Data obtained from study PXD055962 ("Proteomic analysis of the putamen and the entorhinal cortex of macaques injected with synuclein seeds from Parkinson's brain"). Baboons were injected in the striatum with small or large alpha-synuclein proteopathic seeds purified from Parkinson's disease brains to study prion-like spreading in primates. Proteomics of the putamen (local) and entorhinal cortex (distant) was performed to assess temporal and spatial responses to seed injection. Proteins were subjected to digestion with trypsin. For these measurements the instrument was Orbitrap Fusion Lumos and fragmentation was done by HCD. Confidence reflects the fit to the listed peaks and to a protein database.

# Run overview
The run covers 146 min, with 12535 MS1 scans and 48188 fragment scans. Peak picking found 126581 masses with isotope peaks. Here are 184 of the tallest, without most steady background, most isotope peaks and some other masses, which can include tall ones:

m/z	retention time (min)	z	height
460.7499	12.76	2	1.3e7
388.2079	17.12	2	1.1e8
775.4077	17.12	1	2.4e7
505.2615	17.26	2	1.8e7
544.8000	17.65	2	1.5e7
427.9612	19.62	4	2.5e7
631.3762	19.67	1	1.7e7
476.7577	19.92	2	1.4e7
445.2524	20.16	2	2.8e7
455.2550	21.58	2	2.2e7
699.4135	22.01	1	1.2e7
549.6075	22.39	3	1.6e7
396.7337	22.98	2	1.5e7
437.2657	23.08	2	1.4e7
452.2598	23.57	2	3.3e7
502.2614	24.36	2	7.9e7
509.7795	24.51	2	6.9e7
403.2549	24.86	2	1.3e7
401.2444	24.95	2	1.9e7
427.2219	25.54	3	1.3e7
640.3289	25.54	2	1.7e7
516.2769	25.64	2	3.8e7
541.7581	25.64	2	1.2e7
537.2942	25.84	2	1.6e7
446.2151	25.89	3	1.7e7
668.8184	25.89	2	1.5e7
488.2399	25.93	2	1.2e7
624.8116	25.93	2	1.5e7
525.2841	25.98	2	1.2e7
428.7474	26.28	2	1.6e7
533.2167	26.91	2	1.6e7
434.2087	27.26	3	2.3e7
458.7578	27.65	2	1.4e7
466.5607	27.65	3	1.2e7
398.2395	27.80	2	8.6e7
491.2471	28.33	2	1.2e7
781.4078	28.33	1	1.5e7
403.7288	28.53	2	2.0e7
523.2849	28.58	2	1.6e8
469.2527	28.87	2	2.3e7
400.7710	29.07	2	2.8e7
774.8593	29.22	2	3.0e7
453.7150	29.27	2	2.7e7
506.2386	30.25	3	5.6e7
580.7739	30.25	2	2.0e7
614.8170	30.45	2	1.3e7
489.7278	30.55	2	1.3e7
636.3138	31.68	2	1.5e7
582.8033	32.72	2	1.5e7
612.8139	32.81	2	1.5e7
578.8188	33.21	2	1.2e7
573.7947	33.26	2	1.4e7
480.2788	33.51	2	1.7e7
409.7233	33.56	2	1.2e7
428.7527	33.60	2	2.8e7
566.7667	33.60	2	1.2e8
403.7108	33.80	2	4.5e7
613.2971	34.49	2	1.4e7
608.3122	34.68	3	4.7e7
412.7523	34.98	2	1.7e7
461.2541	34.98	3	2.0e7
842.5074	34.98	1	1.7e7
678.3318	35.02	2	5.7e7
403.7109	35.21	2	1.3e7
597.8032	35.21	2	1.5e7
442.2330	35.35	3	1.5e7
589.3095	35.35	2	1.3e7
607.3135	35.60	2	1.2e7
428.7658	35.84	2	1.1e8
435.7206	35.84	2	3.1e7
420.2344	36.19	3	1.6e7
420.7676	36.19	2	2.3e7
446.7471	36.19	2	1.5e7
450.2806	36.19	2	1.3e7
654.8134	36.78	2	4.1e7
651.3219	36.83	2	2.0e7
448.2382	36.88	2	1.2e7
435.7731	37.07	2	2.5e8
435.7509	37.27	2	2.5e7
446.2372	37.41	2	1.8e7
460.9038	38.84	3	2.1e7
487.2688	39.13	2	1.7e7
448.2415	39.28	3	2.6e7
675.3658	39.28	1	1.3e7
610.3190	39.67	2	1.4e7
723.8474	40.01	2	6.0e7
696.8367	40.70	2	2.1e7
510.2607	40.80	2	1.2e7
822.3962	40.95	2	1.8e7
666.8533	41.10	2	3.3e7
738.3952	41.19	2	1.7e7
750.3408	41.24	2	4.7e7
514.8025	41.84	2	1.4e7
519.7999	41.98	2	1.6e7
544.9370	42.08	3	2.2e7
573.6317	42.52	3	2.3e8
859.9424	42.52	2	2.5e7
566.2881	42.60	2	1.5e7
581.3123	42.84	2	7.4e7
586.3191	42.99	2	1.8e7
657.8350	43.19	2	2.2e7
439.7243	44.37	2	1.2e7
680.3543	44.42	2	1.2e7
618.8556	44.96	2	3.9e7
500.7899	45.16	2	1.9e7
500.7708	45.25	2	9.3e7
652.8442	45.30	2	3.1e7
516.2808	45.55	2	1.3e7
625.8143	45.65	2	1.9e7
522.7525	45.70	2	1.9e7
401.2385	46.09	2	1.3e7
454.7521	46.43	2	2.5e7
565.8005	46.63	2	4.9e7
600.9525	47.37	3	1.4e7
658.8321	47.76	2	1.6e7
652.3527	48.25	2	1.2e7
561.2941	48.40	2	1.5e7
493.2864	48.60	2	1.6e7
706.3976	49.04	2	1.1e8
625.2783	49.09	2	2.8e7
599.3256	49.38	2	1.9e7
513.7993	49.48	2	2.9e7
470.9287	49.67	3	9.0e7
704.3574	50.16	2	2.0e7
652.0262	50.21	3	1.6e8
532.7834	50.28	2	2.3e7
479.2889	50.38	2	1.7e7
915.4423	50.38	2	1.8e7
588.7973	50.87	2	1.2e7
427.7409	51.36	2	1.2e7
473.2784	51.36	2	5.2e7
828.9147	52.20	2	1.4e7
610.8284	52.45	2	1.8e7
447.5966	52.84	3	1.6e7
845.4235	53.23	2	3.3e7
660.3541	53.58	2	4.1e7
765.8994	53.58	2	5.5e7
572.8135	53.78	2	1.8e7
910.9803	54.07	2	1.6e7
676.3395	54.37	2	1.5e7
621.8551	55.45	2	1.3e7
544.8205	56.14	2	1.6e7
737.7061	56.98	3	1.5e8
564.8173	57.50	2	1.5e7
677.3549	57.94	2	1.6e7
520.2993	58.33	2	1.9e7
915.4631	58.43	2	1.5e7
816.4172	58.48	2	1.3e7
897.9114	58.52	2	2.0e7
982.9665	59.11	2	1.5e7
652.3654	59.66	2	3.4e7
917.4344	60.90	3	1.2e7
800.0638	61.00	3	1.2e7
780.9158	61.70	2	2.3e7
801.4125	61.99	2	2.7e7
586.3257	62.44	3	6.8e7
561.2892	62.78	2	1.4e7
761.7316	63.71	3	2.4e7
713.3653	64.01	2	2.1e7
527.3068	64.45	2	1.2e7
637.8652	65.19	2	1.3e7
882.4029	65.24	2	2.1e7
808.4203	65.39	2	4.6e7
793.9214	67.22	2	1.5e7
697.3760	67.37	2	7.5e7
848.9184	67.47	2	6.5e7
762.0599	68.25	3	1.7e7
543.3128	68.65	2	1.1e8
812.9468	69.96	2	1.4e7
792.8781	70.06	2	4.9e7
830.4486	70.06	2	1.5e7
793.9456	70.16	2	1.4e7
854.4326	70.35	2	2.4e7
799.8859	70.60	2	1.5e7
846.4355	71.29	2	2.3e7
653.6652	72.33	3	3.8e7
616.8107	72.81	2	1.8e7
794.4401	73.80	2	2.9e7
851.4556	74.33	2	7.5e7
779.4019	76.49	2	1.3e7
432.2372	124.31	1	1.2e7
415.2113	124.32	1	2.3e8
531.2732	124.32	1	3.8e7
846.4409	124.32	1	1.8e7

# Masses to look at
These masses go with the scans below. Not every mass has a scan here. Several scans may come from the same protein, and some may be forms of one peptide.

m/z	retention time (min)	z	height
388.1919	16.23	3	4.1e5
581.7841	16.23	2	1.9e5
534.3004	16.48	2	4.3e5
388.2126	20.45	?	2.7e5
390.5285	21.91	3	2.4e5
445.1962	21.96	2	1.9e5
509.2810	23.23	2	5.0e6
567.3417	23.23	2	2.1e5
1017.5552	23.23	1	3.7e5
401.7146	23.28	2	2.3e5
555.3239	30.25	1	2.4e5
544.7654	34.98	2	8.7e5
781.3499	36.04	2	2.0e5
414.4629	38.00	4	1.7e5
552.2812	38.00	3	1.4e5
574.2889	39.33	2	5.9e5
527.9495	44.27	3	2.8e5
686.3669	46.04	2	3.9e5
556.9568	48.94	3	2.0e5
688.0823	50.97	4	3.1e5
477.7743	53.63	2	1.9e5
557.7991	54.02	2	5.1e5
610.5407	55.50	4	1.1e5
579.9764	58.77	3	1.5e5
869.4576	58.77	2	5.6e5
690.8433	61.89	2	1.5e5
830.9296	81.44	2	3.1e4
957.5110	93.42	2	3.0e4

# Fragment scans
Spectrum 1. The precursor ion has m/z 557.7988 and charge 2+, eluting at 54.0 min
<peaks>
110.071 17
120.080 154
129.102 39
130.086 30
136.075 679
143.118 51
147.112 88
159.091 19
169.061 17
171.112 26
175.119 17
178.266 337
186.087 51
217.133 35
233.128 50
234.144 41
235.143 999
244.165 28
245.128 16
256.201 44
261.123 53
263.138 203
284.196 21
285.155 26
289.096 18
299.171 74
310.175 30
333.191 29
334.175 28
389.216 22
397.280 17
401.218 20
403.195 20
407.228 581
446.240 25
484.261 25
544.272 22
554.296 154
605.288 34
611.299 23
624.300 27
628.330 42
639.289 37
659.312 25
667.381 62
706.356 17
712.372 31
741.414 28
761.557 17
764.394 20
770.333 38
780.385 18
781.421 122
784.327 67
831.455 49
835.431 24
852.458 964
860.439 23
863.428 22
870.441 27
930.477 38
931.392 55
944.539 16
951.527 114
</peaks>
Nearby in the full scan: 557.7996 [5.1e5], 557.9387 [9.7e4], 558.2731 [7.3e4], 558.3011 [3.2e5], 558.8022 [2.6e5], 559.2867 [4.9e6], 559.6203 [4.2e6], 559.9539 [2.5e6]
ID: YVANLFPYK - 70% or YVANIFPYK - 30%
I/L variants: identical fragment masses.
Matched peaks (top candidate): a2 235.14; y7 852.46; immonium Y 136.08; y3 407.23; b2 263.14; y4 554.30; immonium F 120.08; y6 781.42; y8 951.53; y1 147.11; internal-ANL 299.17; y5 667.38; internal-PY 261.12; internal-AN 186.09; internal-VA-CO 143.12; internal-PY-CO 233.13; y1-H2O 129.10; y1-NH3 130.09; y2 310.18; b3 334.18; internal-VA 171.11; internal-VAN 285.16; internal-ANLF 446.24; y7-NH3 835.43; y3-H2O 389.22; b5-NH3 544.27; y6-NH3 764.39; b2-H2O 245.13

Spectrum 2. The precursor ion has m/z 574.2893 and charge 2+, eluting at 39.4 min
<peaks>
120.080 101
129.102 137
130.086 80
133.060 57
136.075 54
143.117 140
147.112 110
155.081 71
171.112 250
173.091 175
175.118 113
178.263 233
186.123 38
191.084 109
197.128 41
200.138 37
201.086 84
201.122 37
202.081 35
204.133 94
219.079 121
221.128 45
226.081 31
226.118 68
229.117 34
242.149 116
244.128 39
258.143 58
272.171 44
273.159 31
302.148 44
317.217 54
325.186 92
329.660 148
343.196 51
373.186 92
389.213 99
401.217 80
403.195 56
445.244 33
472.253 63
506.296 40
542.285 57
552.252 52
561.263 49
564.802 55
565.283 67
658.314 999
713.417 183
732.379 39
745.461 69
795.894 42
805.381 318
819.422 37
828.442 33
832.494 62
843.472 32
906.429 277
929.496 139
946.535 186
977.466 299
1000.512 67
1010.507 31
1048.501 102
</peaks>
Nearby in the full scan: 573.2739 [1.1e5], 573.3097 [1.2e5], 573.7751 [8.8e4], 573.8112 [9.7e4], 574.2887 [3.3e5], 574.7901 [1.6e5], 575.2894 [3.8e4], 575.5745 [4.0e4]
ID: VAATFPGDVDR - 99%
Matched peaks: y6 658.31; y7 805.38; y9 977.47; y8 906.43; b2 171.11; internal-AT 173.09; y6++ 329.66; a2 143.12; b3 242.15; y1 175.12; y10 1048.50; immonium F 120.08; y3 389.21; b4-H2O 325.19; internal-PG 155.08; internal-AAT-H2O 226.12; precursor-H2O++ 565.28; b5-H2O 472.25; y7++ 403.20; b4 343.20; y5 561.26; internal-FPG 302.15; internal-AAT 244.13

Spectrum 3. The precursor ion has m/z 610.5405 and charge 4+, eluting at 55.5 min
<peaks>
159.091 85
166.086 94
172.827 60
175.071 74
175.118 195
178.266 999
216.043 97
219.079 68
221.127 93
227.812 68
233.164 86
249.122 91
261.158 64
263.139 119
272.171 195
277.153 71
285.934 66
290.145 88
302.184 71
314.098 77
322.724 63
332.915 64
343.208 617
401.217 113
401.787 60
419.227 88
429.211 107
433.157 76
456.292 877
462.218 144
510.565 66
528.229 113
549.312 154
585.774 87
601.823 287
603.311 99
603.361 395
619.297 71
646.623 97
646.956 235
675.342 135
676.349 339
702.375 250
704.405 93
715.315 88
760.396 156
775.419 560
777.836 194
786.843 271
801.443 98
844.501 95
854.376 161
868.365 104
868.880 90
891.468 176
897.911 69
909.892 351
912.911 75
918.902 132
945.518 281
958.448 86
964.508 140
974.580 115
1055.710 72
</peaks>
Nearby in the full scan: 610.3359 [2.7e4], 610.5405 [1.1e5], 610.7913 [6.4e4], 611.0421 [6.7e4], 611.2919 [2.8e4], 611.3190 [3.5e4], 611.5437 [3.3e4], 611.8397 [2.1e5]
ID: DSETLKPDHFEESGYTFIAPR - 90%
Matched peaks: y4 456.29; y3 343.21; y5 603.36; b16-H2O++ 909.89; b14++ 786.84; y2 272.17; y1 175.12; b14-H2O++ 777.84; b16++ 918.90; b5-H2O 528.23; y6 704.41; b10++ 585.77; b3-H2O 314.10; b4 433.16; a2 175.07; y5++ 302.18

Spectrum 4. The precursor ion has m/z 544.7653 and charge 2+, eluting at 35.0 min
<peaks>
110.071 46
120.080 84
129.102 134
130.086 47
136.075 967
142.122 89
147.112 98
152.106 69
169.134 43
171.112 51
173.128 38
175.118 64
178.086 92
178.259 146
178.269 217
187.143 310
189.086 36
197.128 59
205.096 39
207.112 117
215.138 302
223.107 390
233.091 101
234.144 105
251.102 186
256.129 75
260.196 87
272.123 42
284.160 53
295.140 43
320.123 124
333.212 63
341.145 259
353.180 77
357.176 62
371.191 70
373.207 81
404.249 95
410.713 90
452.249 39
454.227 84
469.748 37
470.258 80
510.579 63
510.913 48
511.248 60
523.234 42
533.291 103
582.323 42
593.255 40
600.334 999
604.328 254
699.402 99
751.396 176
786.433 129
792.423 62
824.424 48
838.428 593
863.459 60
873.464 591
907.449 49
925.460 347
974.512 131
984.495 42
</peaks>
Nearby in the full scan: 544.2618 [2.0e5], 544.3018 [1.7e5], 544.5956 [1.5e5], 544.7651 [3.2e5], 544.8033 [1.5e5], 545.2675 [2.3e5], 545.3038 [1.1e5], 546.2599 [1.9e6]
ID: YSSFAEAVSK - 99%
Matched peaks: immonium Y 136.08; y8 838.43; a2 223.11; y9 925.46; y6 604.33; b2 251.10; y7 751.40; y1-H2O 129.10; b3-H2O 320.12; y2 234.14; y5 533.29; b2-H2O 233.09; y1 147.11; y4 404.25; y8-H2O++ 410.71; y9-H2O++ 454.23; immonium F 120.08; internal-AEAV 371.19; y3 333.21; internal-AV 171.11; y9-H2O 907.45; y1-NH3 130.09; internal-AEA 272.12

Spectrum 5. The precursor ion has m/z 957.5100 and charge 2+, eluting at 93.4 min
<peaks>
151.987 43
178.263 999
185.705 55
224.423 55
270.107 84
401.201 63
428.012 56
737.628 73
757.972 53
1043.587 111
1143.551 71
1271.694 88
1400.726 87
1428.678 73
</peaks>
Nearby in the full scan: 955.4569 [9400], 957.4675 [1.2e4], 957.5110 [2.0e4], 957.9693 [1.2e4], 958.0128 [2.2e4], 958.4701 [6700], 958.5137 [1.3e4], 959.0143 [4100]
ID: EVATLLSPPLHTGHTGQR - 60%
Matched peaks: y13 1400.73; b4 401.20

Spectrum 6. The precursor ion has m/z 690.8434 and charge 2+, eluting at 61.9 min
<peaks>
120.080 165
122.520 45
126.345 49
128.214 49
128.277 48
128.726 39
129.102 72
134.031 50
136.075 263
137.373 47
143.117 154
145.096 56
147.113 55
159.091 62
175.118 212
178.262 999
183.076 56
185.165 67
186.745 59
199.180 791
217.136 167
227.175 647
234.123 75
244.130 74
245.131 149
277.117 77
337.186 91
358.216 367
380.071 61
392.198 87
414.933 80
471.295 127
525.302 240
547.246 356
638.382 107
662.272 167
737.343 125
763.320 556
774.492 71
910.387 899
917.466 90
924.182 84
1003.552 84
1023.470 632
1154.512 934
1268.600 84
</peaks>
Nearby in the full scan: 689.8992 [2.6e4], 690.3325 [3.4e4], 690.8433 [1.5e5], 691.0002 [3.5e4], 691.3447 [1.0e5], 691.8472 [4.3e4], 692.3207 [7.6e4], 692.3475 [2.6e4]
ID: IIMLFTDGGEER - 99%
Matched peaks: y10 1154.51; y8 910.39; a2 199.18; b2 227.18; y9 1023.47; y7 763.32; b3 358.22; y5 547.25; y1 175.12; internal-IM-CO 217.14; y6 662.27; immonium F 120.08; internal-IM 245.13; b4 471.30; internal-MLF 392.20

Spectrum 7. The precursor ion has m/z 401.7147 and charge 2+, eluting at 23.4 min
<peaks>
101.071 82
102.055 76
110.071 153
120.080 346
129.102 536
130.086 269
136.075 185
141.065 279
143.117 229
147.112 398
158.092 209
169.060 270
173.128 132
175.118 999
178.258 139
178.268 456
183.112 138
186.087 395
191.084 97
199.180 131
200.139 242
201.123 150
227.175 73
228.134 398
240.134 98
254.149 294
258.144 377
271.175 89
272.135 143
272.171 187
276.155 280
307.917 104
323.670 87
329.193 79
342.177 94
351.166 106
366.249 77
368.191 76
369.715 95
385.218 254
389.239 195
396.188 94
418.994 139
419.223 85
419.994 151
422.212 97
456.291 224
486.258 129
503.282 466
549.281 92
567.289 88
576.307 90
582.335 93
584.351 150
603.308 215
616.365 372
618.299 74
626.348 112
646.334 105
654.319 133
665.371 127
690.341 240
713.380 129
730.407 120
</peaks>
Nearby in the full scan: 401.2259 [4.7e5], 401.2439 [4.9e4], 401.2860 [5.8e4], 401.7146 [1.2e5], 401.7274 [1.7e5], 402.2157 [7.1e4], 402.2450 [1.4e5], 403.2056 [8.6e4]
ID: GVPNM(ox)LR - 95%
Matched peaks: y1 175.12; a2 129.10; b3 254.15; y1-NH3 158.09; b4-NH3 351.17; y5 646.33; precursor-CH4SO++ 369.72; y5-CH4SO 582.34; y4 549.28; y2-NH3 271.18; y5++ 323.67; b4 368.19

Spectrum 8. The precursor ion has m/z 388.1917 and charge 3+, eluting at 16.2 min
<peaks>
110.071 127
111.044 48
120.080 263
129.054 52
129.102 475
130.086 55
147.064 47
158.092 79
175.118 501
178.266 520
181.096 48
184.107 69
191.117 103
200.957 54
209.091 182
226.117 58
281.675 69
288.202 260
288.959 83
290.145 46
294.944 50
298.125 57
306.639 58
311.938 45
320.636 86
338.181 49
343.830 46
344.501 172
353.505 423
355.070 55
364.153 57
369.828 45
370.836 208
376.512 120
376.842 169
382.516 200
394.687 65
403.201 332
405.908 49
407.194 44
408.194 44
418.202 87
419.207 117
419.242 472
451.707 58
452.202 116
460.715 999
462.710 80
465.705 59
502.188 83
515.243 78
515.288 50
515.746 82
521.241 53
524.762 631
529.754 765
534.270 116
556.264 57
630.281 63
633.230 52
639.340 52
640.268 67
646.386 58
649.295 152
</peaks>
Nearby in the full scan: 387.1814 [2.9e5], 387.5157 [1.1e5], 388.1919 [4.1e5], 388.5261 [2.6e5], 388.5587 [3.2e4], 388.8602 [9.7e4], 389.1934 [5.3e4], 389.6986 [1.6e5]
ID: NKDRDDMIR - 99%
Matched peaks: y7++ 460.72; y8++ 524.76; y1 175.12; y3 419.24; y6++ 403.20; y2 288.20; precursor-NH3+++ 382.52; y5 649.30; y7-NH3++ 452.20; y4 534.27; internal-DRDD 502.19; y1-NH3 158.09; y6-NH3++ 394.69; y7-H2O++ 451.71; b5-NH3++ 306.64; b2-NH3 226.12; b6-NH3++ 364.15

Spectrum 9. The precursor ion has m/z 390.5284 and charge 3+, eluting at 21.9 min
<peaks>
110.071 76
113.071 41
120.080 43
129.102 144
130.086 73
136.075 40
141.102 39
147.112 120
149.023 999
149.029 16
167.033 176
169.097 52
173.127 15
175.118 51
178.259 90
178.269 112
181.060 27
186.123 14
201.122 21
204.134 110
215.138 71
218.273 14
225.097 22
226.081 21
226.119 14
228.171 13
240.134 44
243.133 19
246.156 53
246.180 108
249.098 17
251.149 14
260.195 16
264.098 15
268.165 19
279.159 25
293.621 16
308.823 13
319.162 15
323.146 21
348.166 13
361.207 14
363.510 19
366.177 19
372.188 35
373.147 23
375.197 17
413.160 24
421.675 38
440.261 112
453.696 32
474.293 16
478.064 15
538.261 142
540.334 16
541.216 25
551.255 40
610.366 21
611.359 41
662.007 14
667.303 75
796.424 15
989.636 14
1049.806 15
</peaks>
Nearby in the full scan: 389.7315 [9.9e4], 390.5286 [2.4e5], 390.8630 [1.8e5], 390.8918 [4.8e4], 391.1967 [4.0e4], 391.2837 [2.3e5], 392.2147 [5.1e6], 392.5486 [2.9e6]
ID: QNMGQHLDVK - 99%
Matched peaks: y1-H2O 129.10; y1 147.11; y2 246.18; immonium H 110.07; y1-NH3 130.09; y5 611.36; b8-H2O++ 453.70; b5-H2O 541.22; b4-H2O 413.16; b2-H2O 225.10; b2-NH3 226.08; y4 474.29; y7 796.42; y3 361.21; y2-H2O 228.17

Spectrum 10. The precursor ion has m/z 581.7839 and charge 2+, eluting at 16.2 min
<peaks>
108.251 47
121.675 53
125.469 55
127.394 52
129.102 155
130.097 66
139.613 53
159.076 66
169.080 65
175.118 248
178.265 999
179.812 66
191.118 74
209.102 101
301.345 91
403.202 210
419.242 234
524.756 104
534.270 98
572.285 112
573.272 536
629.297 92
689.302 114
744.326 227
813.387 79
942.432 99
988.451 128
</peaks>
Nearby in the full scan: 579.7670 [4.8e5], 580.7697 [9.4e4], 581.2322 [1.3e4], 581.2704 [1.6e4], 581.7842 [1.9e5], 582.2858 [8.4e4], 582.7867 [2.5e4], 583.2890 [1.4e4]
The same neutral mass as scan 8, at another charge and at about the same time. Shared peaks include scan 8's y1, y3, y4 and y6++.
ID: NKDRDDMIR - 98%
Matched peaks: precursor-NH3++ 573.27; y1 175.12; y3 419.24; b6 744.33; y6++ 403.20; b8 988.45; y4 534.27; b5 629.30

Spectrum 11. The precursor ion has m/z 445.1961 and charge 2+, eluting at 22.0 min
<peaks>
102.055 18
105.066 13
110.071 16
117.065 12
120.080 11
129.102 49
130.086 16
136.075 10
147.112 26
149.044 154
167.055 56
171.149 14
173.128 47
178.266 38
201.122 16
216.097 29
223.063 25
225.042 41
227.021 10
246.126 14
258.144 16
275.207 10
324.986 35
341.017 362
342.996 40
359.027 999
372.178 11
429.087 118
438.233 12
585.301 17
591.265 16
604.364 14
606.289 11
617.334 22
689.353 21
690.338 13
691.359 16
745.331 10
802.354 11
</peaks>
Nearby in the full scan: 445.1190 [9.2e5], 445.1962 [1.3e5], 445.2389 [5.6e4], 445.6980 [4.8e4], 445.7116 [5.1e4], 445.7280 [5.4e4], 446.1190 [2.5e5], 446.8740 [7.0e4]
ID: SGC(cam)FYQK - 90%
Matched peaks: y1-H2O 129.10; y1 147.11; y4 585.30; y1-NH3 130.09; y2-NH3 258.14; y3 438.23; a2 117.07; immonium F 120.08; y6 802.35; y5 745.33; immonium Y 136.08

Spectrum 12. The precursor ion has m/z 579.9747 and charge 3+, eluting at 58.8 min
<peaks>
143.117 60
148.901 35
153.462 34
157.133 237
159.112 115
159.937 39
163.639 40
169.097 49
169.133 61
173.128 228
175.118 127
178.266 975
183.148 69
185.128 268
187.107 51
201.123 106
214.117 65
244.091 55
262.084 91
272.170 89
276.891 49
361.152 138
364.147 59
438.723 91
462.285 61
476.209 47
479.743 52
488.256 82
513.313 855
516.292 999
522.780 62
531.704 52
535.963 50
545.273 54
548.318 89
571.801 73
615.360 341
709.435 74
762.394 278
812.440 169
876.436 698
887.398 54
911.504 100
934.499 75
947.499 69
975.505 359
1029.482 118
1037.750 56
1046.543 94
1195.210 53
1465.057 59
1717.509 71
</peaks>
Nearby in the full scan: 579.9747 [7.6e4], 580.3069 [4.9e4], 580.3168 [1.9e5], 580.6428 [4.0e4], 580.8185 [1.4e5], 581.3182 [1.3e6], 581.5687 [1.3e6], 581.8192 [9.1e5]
ID: SLLSNVEGDNPVPIQR - 90%
Matched peaks: y4 513.31; a2 173.13; y1 175.12; b10 1029.48; b2 201.12; y6 709.44

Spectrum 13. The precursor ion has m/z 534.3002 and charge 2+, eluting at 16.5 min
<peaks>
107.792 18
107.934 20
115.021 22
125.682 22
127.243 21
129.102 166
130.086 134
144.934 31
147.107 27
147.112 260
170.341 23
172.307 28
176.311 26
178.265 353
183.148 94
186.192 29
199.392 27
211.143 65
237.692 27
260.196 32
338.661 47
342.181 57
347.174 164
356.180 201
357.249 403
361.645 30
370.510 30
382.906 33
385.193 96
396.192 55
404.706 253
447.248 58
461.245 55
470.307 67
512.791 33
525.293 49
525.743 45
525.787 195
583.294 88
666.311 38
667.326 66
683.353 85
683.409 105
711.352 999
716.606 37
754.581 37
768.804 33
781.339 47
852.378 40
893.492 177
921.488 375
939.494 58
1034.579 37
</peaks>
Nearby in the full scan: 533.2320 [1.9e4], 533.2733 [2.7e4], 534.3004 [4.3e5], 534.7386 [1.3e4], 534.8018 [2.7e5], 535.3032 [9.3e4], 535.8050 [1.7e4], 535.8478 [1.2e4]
ID: NNRPTQPLK - 99%
Matched peaks: b6 711.35; y3 357.25; b8 921.49; y1 147.11; b7++ 404.71; b6++ 356.18; precursor-NH3++ 525.79; a8 893.49; y1-H2O 129.10; b6-H2O++ 347.17; y1-NH3 130.09; y6 683.41; b3 385.19; internal-PL-CO 183.15; b5 583.29; a6 683.35; internal-PL 211.14; b7-NH3++ 396.19; b8++ 461.25; precursor-H2O++ 525.29; y2 260.20

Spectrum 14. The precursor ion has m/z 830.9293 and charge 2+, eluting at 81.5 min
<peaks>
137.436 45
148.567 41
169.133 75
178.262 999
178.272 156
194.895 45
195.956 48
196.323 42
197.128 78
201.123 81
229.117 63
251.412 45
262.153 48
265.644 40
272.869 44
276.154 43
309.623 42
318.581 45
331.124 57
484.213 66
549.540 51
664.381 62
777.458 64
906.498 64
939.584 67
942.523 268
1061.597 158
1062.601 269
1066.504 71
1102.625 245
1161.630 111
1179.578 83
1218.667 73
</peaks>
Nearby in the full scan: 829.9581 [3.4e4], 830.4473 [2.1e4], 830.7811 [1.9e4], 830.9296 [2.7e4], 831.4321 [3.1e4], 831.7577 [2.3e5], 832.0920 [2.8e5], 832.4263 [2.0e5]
ID: DLSQDPVELATFGLR - 90%
Matched peaks: y10 1102.63; a2 201.12; y7 777.46; y8 906.50; b2 229.12; y6 664.38

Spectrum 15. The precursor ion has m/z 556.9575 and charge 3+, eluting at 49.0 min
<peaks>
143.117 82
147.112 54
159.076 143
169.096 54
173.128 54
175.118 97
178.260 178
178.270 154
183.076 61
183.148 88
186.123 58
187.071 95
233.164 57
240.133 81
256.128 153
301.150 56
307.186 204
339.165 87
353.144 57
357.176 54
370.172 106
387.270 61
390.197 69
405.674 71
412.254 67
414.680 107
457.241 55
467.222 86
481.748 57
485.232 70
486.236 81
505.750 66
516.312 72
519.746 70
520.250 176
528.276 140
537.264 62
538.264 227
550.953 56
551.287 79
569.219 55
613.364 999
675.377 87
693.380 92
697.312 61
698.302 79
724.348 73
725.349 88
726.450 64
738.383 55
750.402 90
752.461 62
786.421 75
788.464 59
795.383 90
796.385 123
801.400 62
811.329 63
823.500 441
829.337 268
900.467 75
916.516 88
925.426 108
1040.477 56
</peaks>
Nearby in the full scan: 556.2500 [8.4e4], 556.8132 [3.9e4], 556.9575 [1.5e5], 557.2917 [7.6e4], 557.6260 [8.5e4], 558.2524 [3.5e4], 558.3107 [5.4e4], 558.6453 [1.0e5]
ID: QAEEEKMPLPELVR - 90%
Matched peaks: y5 613.36; y7 823.50; b7-NH3 829.34; y5++ 307.19; b7-H2O++ 414.68; y1 175.12; internal-EKMP 486.24; b6-NH3 698.30; precursor-H2O+++ iso1 551.29; y4 516.31; b9-H2O++ 519.75; y7++ 412.25; y6 726.45; y3 387.27; b6-H2O 697.31; b2-NH3 183.08; precursor-H2O+++ 550.95; a3 301.15; b5-H2O 569.22

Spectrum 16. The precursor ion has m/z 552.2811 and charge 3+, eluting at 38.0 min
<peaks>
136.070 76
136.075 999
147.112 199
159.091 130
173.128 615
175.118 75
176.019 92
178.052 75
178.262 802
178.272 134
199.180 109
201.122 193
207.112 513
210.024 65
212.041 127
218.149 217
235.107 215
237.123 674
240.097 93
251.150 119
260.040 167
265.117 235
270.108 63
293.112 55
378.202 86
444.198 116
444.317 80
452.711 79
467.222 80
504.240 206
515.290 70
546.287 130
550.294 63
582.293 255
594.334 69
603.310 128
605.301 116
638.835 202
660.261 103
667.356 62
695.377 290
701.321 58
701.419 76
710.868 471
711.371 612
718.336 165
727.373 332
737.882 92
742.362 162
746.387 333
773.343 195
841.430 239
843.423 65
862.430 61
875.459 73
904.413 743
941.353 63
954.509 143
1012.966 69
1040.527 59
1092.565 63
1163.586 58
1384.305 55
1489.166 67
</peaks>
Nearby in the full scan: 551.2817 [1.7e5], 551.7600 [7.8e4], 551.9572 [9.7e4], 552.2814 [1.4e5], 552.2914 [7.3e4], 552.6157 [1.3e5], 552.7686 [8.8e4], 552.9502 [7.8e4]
ID: YASELHIVHWNSAK - 99%
Matched peaks: immonium Y 136.08; y12++ iso1 711.37; a2 207.11; y12++ 710.87; y13++ 746.39; y7 841.43; y2 218.15; b2 235.11; y1 147.11; y2-NH3 201.12; y6 742.36; y8 954.51; immonium W 159.09; y9++ 546.29; y5 605.30; internal-SELH 467.22; y11++ 667.36; b6 701.32

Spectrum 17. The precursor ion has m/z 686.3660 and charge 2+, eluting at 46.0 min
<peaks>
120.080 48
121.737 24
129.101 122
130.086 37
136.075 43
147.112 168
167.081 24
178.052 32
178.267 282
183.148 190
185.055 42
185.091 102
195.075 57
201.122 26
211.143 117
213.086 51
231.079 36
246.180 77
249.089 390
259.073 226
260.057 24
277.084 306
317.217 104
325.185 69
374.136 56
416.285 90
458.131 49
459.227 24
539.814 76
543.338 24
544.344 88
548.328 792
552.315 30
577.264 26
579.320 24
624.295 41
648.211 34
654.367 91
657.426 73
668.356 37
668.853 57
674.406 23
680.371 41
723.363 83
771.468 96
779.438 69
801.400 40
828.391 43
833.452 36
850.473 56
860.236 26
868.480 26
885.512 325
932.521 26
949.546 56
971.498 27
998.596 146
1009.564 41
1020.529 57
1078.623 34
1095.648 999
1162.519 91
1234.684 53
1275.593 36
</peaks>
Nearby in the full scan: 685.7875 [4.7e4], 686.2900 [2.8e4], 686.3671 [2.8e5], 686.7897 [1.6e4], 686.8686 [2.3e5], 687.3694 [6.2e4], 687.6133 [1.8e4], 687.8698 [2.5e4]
ID: M(ox)EPLNNLQVAVK - 99%
Matched peaks: y10 1095.65; y10++ 548.33; a2 249.09; y8 885.51; b2 277.08; b2-H2O 259.07; internal-PL-CO 183.15; y1 147.11; y9 998.60; y1-H2O 129.10; internal-PL 211.14; y3 317.22; y7 771.47; precursor-CH4SO++ 654.37; y4 416.29; y5 544.34; y2 246.18; y10-NH3++ 539.81; y6 657.43; internal-PLN 325.19; b3 374.14; b2-CH4SO 213.09; b7 828.39; internal-PLNNLQ 680.37; y1-NH3 130.09; y10-NH3 1078.62; internal-PLNNL 552.32; y8-NH3 868.48

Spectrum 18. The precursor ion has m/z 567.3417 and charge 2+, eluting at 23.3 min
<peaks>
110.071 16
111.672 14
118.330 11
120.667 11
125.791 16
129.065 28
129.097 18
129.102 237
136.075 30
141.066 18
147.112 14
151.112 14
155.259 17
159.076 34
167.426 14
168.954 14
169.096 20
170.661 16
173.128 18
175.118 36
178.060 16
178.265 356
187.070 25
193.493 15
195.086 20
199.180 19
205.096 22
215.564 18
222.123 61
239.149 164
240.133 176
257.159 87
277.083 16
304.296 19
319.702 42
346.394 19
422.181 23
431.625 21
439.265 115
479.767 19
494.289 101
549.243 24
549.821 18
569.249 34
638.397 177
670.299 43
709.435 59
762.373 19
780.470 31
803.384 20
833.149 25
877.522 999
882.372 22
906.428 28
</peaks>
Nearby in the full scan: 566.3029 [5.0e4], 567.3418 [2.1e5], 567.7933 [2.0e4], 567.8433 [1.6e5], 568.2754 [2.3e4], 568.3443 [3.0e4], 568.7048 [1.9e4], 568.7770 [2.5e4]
ID: KQPAAPPAVVR - 99%
Matched peaks: y9 877.52; y6 638.40; b2-NH3 240.13; b2-H2O 239.15; y9++ 439.27; b2 257.16; y7 709.44; y6++ 319.70; y1 175.12; y8 780.47; internal-PA 169.10

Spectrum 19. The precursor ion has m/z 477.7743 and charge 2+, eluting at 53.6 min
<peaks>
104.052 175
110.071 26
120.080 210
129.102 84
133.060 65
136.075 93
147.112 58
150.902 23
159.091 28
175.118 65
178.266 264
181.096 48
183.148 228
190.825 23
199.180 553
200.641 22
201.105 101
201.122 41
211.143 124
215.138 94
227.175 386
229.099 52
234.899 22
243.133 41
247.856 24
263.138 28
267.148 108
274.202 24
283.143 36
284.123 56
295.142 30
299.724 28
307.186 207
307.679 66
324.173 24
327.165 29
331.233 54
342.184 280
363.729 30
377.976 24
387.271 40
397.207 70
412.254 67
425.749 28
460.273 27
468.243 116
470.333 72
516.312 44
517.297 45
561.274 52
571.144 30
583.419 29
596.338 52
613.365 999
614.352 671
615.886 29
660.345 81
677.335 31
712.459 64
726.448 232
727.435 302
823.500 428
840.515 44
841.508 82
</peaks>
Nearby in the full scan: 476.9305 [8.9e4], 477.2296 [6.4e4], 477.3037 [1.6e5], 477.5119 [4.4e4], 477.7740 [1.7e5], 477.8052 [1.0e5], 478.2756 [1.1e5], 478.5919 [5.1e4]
Against scan 15, the neutral mass is about 714.32 Da lighter. Recurring here: scan 15's y1, y3, y4, y5, y5++, y6, y7 and y7++.
ID: MPLPELVR - 99%
Matched peaks: y5 613.37; y7 823.50; b3 342.18; y6 726.45; y5++ 307.19; immonium M 104.05; a2 201.11; y7++ 412.25; y1 175.12; b2 229.10; y5-NH3 596.34; y4 516.31; y3 387.27; y6++ 363.73; b3-H2O 324.17

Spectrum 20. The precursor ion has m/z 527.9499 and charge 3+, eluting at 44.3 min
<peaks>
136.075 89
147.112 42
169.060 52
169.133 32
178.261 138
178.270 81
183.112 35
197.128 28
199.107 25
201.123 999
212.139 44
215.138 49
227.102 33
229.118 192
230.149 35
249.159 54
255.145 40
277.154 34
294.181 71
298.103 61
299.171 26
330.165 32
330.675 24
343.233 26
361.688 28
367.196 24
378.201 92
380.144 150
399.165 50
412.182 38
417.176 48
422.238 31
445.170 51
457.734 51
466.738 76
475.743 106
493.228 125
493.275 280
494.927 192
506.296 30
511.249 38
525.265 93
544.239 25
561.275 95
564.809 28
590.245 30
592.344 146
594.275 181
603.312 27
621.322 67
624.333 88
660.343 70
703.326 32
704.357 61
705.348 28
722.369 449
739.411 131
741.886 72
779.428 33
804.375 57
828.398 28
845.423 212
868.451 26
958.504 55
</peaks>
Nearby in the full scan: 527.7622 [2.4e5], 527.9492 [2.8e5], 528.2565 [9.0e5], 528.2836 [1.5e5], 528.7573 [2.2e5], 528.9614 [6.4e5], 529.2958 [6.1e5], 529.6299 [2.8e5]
ID: VPEANILGQVGHGYK - 99%
Matched peaks: y8 845.42; y14+++ 494.93; y5 561.28; immonium Y 136.08; b6 624.33; y14++ 741.89; y6 660.34; y9 958.50; y1 147.11; b5 511.25; a2 169.13; y8-NH3 828.40; b2 197.13; y6++ 330.68; y3 367.20

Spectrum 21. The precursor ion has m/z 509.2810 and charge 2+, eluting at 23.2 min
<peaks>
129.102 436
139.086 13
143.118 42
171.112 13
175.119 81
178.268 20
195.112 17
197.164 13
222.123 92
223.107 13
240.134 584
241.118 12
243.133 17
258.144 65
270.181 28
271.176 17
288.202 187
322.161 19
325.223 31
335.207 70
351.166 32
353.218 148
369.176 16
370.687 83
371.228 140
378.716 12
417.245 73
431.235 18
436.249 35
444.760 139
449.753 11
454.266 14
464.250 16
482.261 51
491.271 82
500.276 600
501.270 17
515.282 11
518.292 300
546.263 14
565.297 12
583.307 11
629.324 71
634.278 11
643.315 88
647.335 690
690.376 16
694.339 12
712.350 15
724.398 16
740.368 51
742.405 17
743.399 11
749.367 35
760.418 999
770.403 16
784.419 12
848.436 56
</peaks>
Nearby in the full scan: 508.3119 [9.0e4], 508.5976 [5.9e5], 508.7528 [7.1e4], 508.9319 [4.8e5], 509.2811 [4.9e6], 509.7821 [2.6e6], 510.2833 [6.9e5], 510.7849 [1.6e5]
ID: EKIETELR - 99%
Matched peaks: y6 760.42; y5 647.34; b2-H2O 240.13; y4 518.29; y2 288.20; b3-H2O 353.22; b3 371.23; y7++ 444.76; y1 175.12; y3 417.25; y5-H2O 629.32; b2 258.14; b4-H2O 482.26; y7-NH3++ 436.25; y2-NH3 271.18; internal-IE 243.13; y4-NH3 501.27; y6-H2O 742.41; b6-H2O 712.35; b2-NH3 241.12; b5-H2O 583.31; y6-NH3 743.40

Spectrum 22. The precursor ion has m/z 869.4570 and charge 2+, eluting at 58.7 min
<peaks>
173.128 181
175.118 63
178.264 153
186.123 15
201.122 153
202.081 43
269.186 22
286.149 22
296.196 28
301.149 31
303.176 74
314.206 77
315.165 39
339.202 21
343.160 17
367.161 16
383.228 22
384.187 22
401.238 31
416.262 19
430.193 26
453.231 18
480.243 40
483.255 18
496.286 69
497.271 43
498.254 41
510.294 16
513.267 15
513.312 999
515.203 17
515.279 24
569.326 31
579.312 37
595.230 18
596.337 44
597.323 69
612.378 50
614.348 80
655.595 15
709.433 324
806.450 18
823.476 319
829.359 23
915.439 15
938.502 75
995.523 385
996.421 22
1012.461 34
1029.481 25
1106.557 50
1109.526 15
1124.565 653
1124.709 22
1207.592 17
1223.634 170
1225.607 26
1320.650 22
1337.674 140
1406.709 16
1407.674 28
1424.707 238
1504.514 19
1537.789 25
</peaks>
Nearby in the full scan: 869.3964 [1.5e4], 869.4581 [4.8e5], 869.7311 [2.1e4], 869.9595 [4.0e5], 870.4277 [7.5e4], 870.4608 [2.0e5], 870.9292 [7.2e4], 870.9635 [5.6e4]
The same neutral mass as scan 12, at another charge and at about the same time. Shared peaks include scan 12's b2, b10, y1, y4 and y6.
ID: SLLSNVEGDNPVPIQR - 99%
Matched peaks: y4 513.31; y10 1124.57; y9 995.52; y6 709.43; y7 823.48; y13 1424.71; a2 173.13; y11 1223.63; b2 201.12; y12 1337.67; b6 614.35; b3 314.21; y8 938.50; y2 303.18; y4-NH3 496.29; b6-NH3 597.32; y1 175.12; y5 612.38; y10-H2O 1106.56; b6-H2O 596.34; internal-SN 202.08; b5-H2O 497.27; b5-NH3 498.25; internal-LSN 315.17; b10-NH3 1012.46; b4 401.24; internal-SNV 301.15; b3-H2O 296.20; y13-NH3 1407.67; b12 1225.61; internal-SNVE 430.19; b10 1029.48; y14 1537.79; b5 515.28; y12-NH3 1320.65; b4-H2O 383.23; y2-NH3 286.15; internal-PIQ 339.20; y3 416.26; y7-NH3 806.45; internal-NVE 343.16; b12-H2O 1207.59; y13-H2O 1406.71; b9 915.44

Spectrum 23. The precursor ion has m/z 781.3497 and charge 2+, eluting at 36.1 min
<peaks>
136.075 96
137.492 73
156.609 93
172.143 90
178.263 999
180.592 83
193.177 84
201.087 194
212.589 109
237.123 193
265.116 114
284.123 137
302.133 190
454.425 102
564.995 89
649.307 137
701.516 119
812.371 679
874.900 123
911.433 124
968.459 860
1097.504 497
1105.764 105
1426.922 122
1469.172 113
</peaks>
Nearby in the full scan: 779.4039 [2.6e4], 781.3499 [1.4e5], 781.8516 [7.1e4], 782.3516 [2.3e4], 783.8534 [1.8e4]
ID: AETYEGVYQC(cam)TAR(me) - 85%
Matched peaks: y8 968.46; y6 812.37; y9 1097.50; b2 201.09; internal-TY-CO 237.12; b3 302.13; b3-H2O 284.12; y5 649.31; y7 911.43; internal-TY 265.12; immonium Y 136.08

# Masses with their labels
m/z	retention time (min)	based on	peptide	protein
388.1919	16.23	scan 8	NKDRDDMIR	ATP2B4
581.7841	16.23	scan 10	NKDRDDMIR	ATP2B4
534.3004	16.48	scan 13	NNRPTQPLK	CA1
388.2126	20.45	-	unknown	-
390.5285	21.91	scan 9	QNMGQHLDVK	ATP2B4
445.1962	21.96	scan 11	SGC(cam)FYQK	MOBP
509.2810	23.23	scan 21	EKIETELR	14-3-3 domain-containing protein (A0A096NQ71)
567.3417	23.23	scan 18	KQPAAPPAVVR	MOBP
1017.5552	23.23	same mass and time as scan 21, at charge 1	EKIETELR	14-3-3 domain-containing protein (A0A096NQ71)
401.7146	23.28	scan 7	GVPNM(ox)LR	Cytochrome b-c1 complex subunit 8 (A0A2I3M0V4)
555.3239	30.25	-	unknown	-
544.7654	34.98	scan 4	YSSFAEAVSK	CA1
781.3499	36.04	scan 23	AETYEGVYQC(cam)TAR(me)	NRCAM
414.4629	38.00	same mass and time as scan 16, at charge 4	YASELHIVHWNSAK	CA1
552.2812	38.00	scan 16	YASELHIVHWNSAK	CA1
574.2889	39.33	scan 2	VAATFPGDVDR	PYGM
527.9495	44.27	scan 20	VPEANILGQVGHGYK	ACADSB
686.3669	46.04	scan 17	M(ox)EPLNNLQVAVK	AP2B1
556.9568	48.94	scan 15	QAEEEKMPLPELVR	USP5
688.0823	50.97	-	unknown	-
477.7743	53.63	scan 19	MPLPELVR	USP5
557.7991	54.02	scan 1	YVANLFPYK (I or L uncertain)	PPA1
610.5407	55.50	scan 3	DSETLKPDHFEESGYTFIAPR	a variant or close relative of CACNA2D1
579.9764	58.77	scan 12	SLLSNVEGDNPVPIQR	CA1
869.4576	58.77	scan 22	SLLSNVEGDNPVPIQR	CA1
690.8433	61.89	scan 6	IIMLFTDGGEER	CACNA2D1
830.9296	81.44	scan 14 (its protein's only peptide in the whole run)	DLSQDPVELATFGLR	ECSIT (rests on one peptide)
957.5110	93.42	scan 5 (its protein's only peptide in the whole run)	EVATLLSPPLHTGHTGQR (uncertain)	DLL3, if the peptide is right (rests on one peptide)

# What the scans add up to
- Scans 3 and 6: 2 peptides of Calcium voltage-gated channel auxiliary subunit alpha2delta 1 (CACNA2D1, A0A8I5NNI7, Papio anubis) or of its close relatives.
- Scans 4, 12, 13, 16 and 22: 4 peptides of Carbonic anhydrase (CA1, A0A096MZB4, Papio anubis). These scans cover residues 180-203 and 294-318 of its 326 residues.
- Scans 8, 9 and 10: 2 peptides of Calcium-transporting ATPase (ATP2B4, A0A096MSR2, Papio anubis). These scans cover residues 616-624 and 1123-1132 of its 1170 residues.
- Scans 11 and 18: 2 peptides of Myelin associated oligodendrocyte basic protein (MOBP, A0A096NCQ3, Papio anubis). These scans cover residues 49-55 and 82-92 of its 173 residues.
- Scans 15 and 19: 2 peptides of Ubiquitin carboxyl-terminal hydrolase (USP5, A0A096NXI9, Papio anubis). These scans cover residues 511-524 of its 858 residues.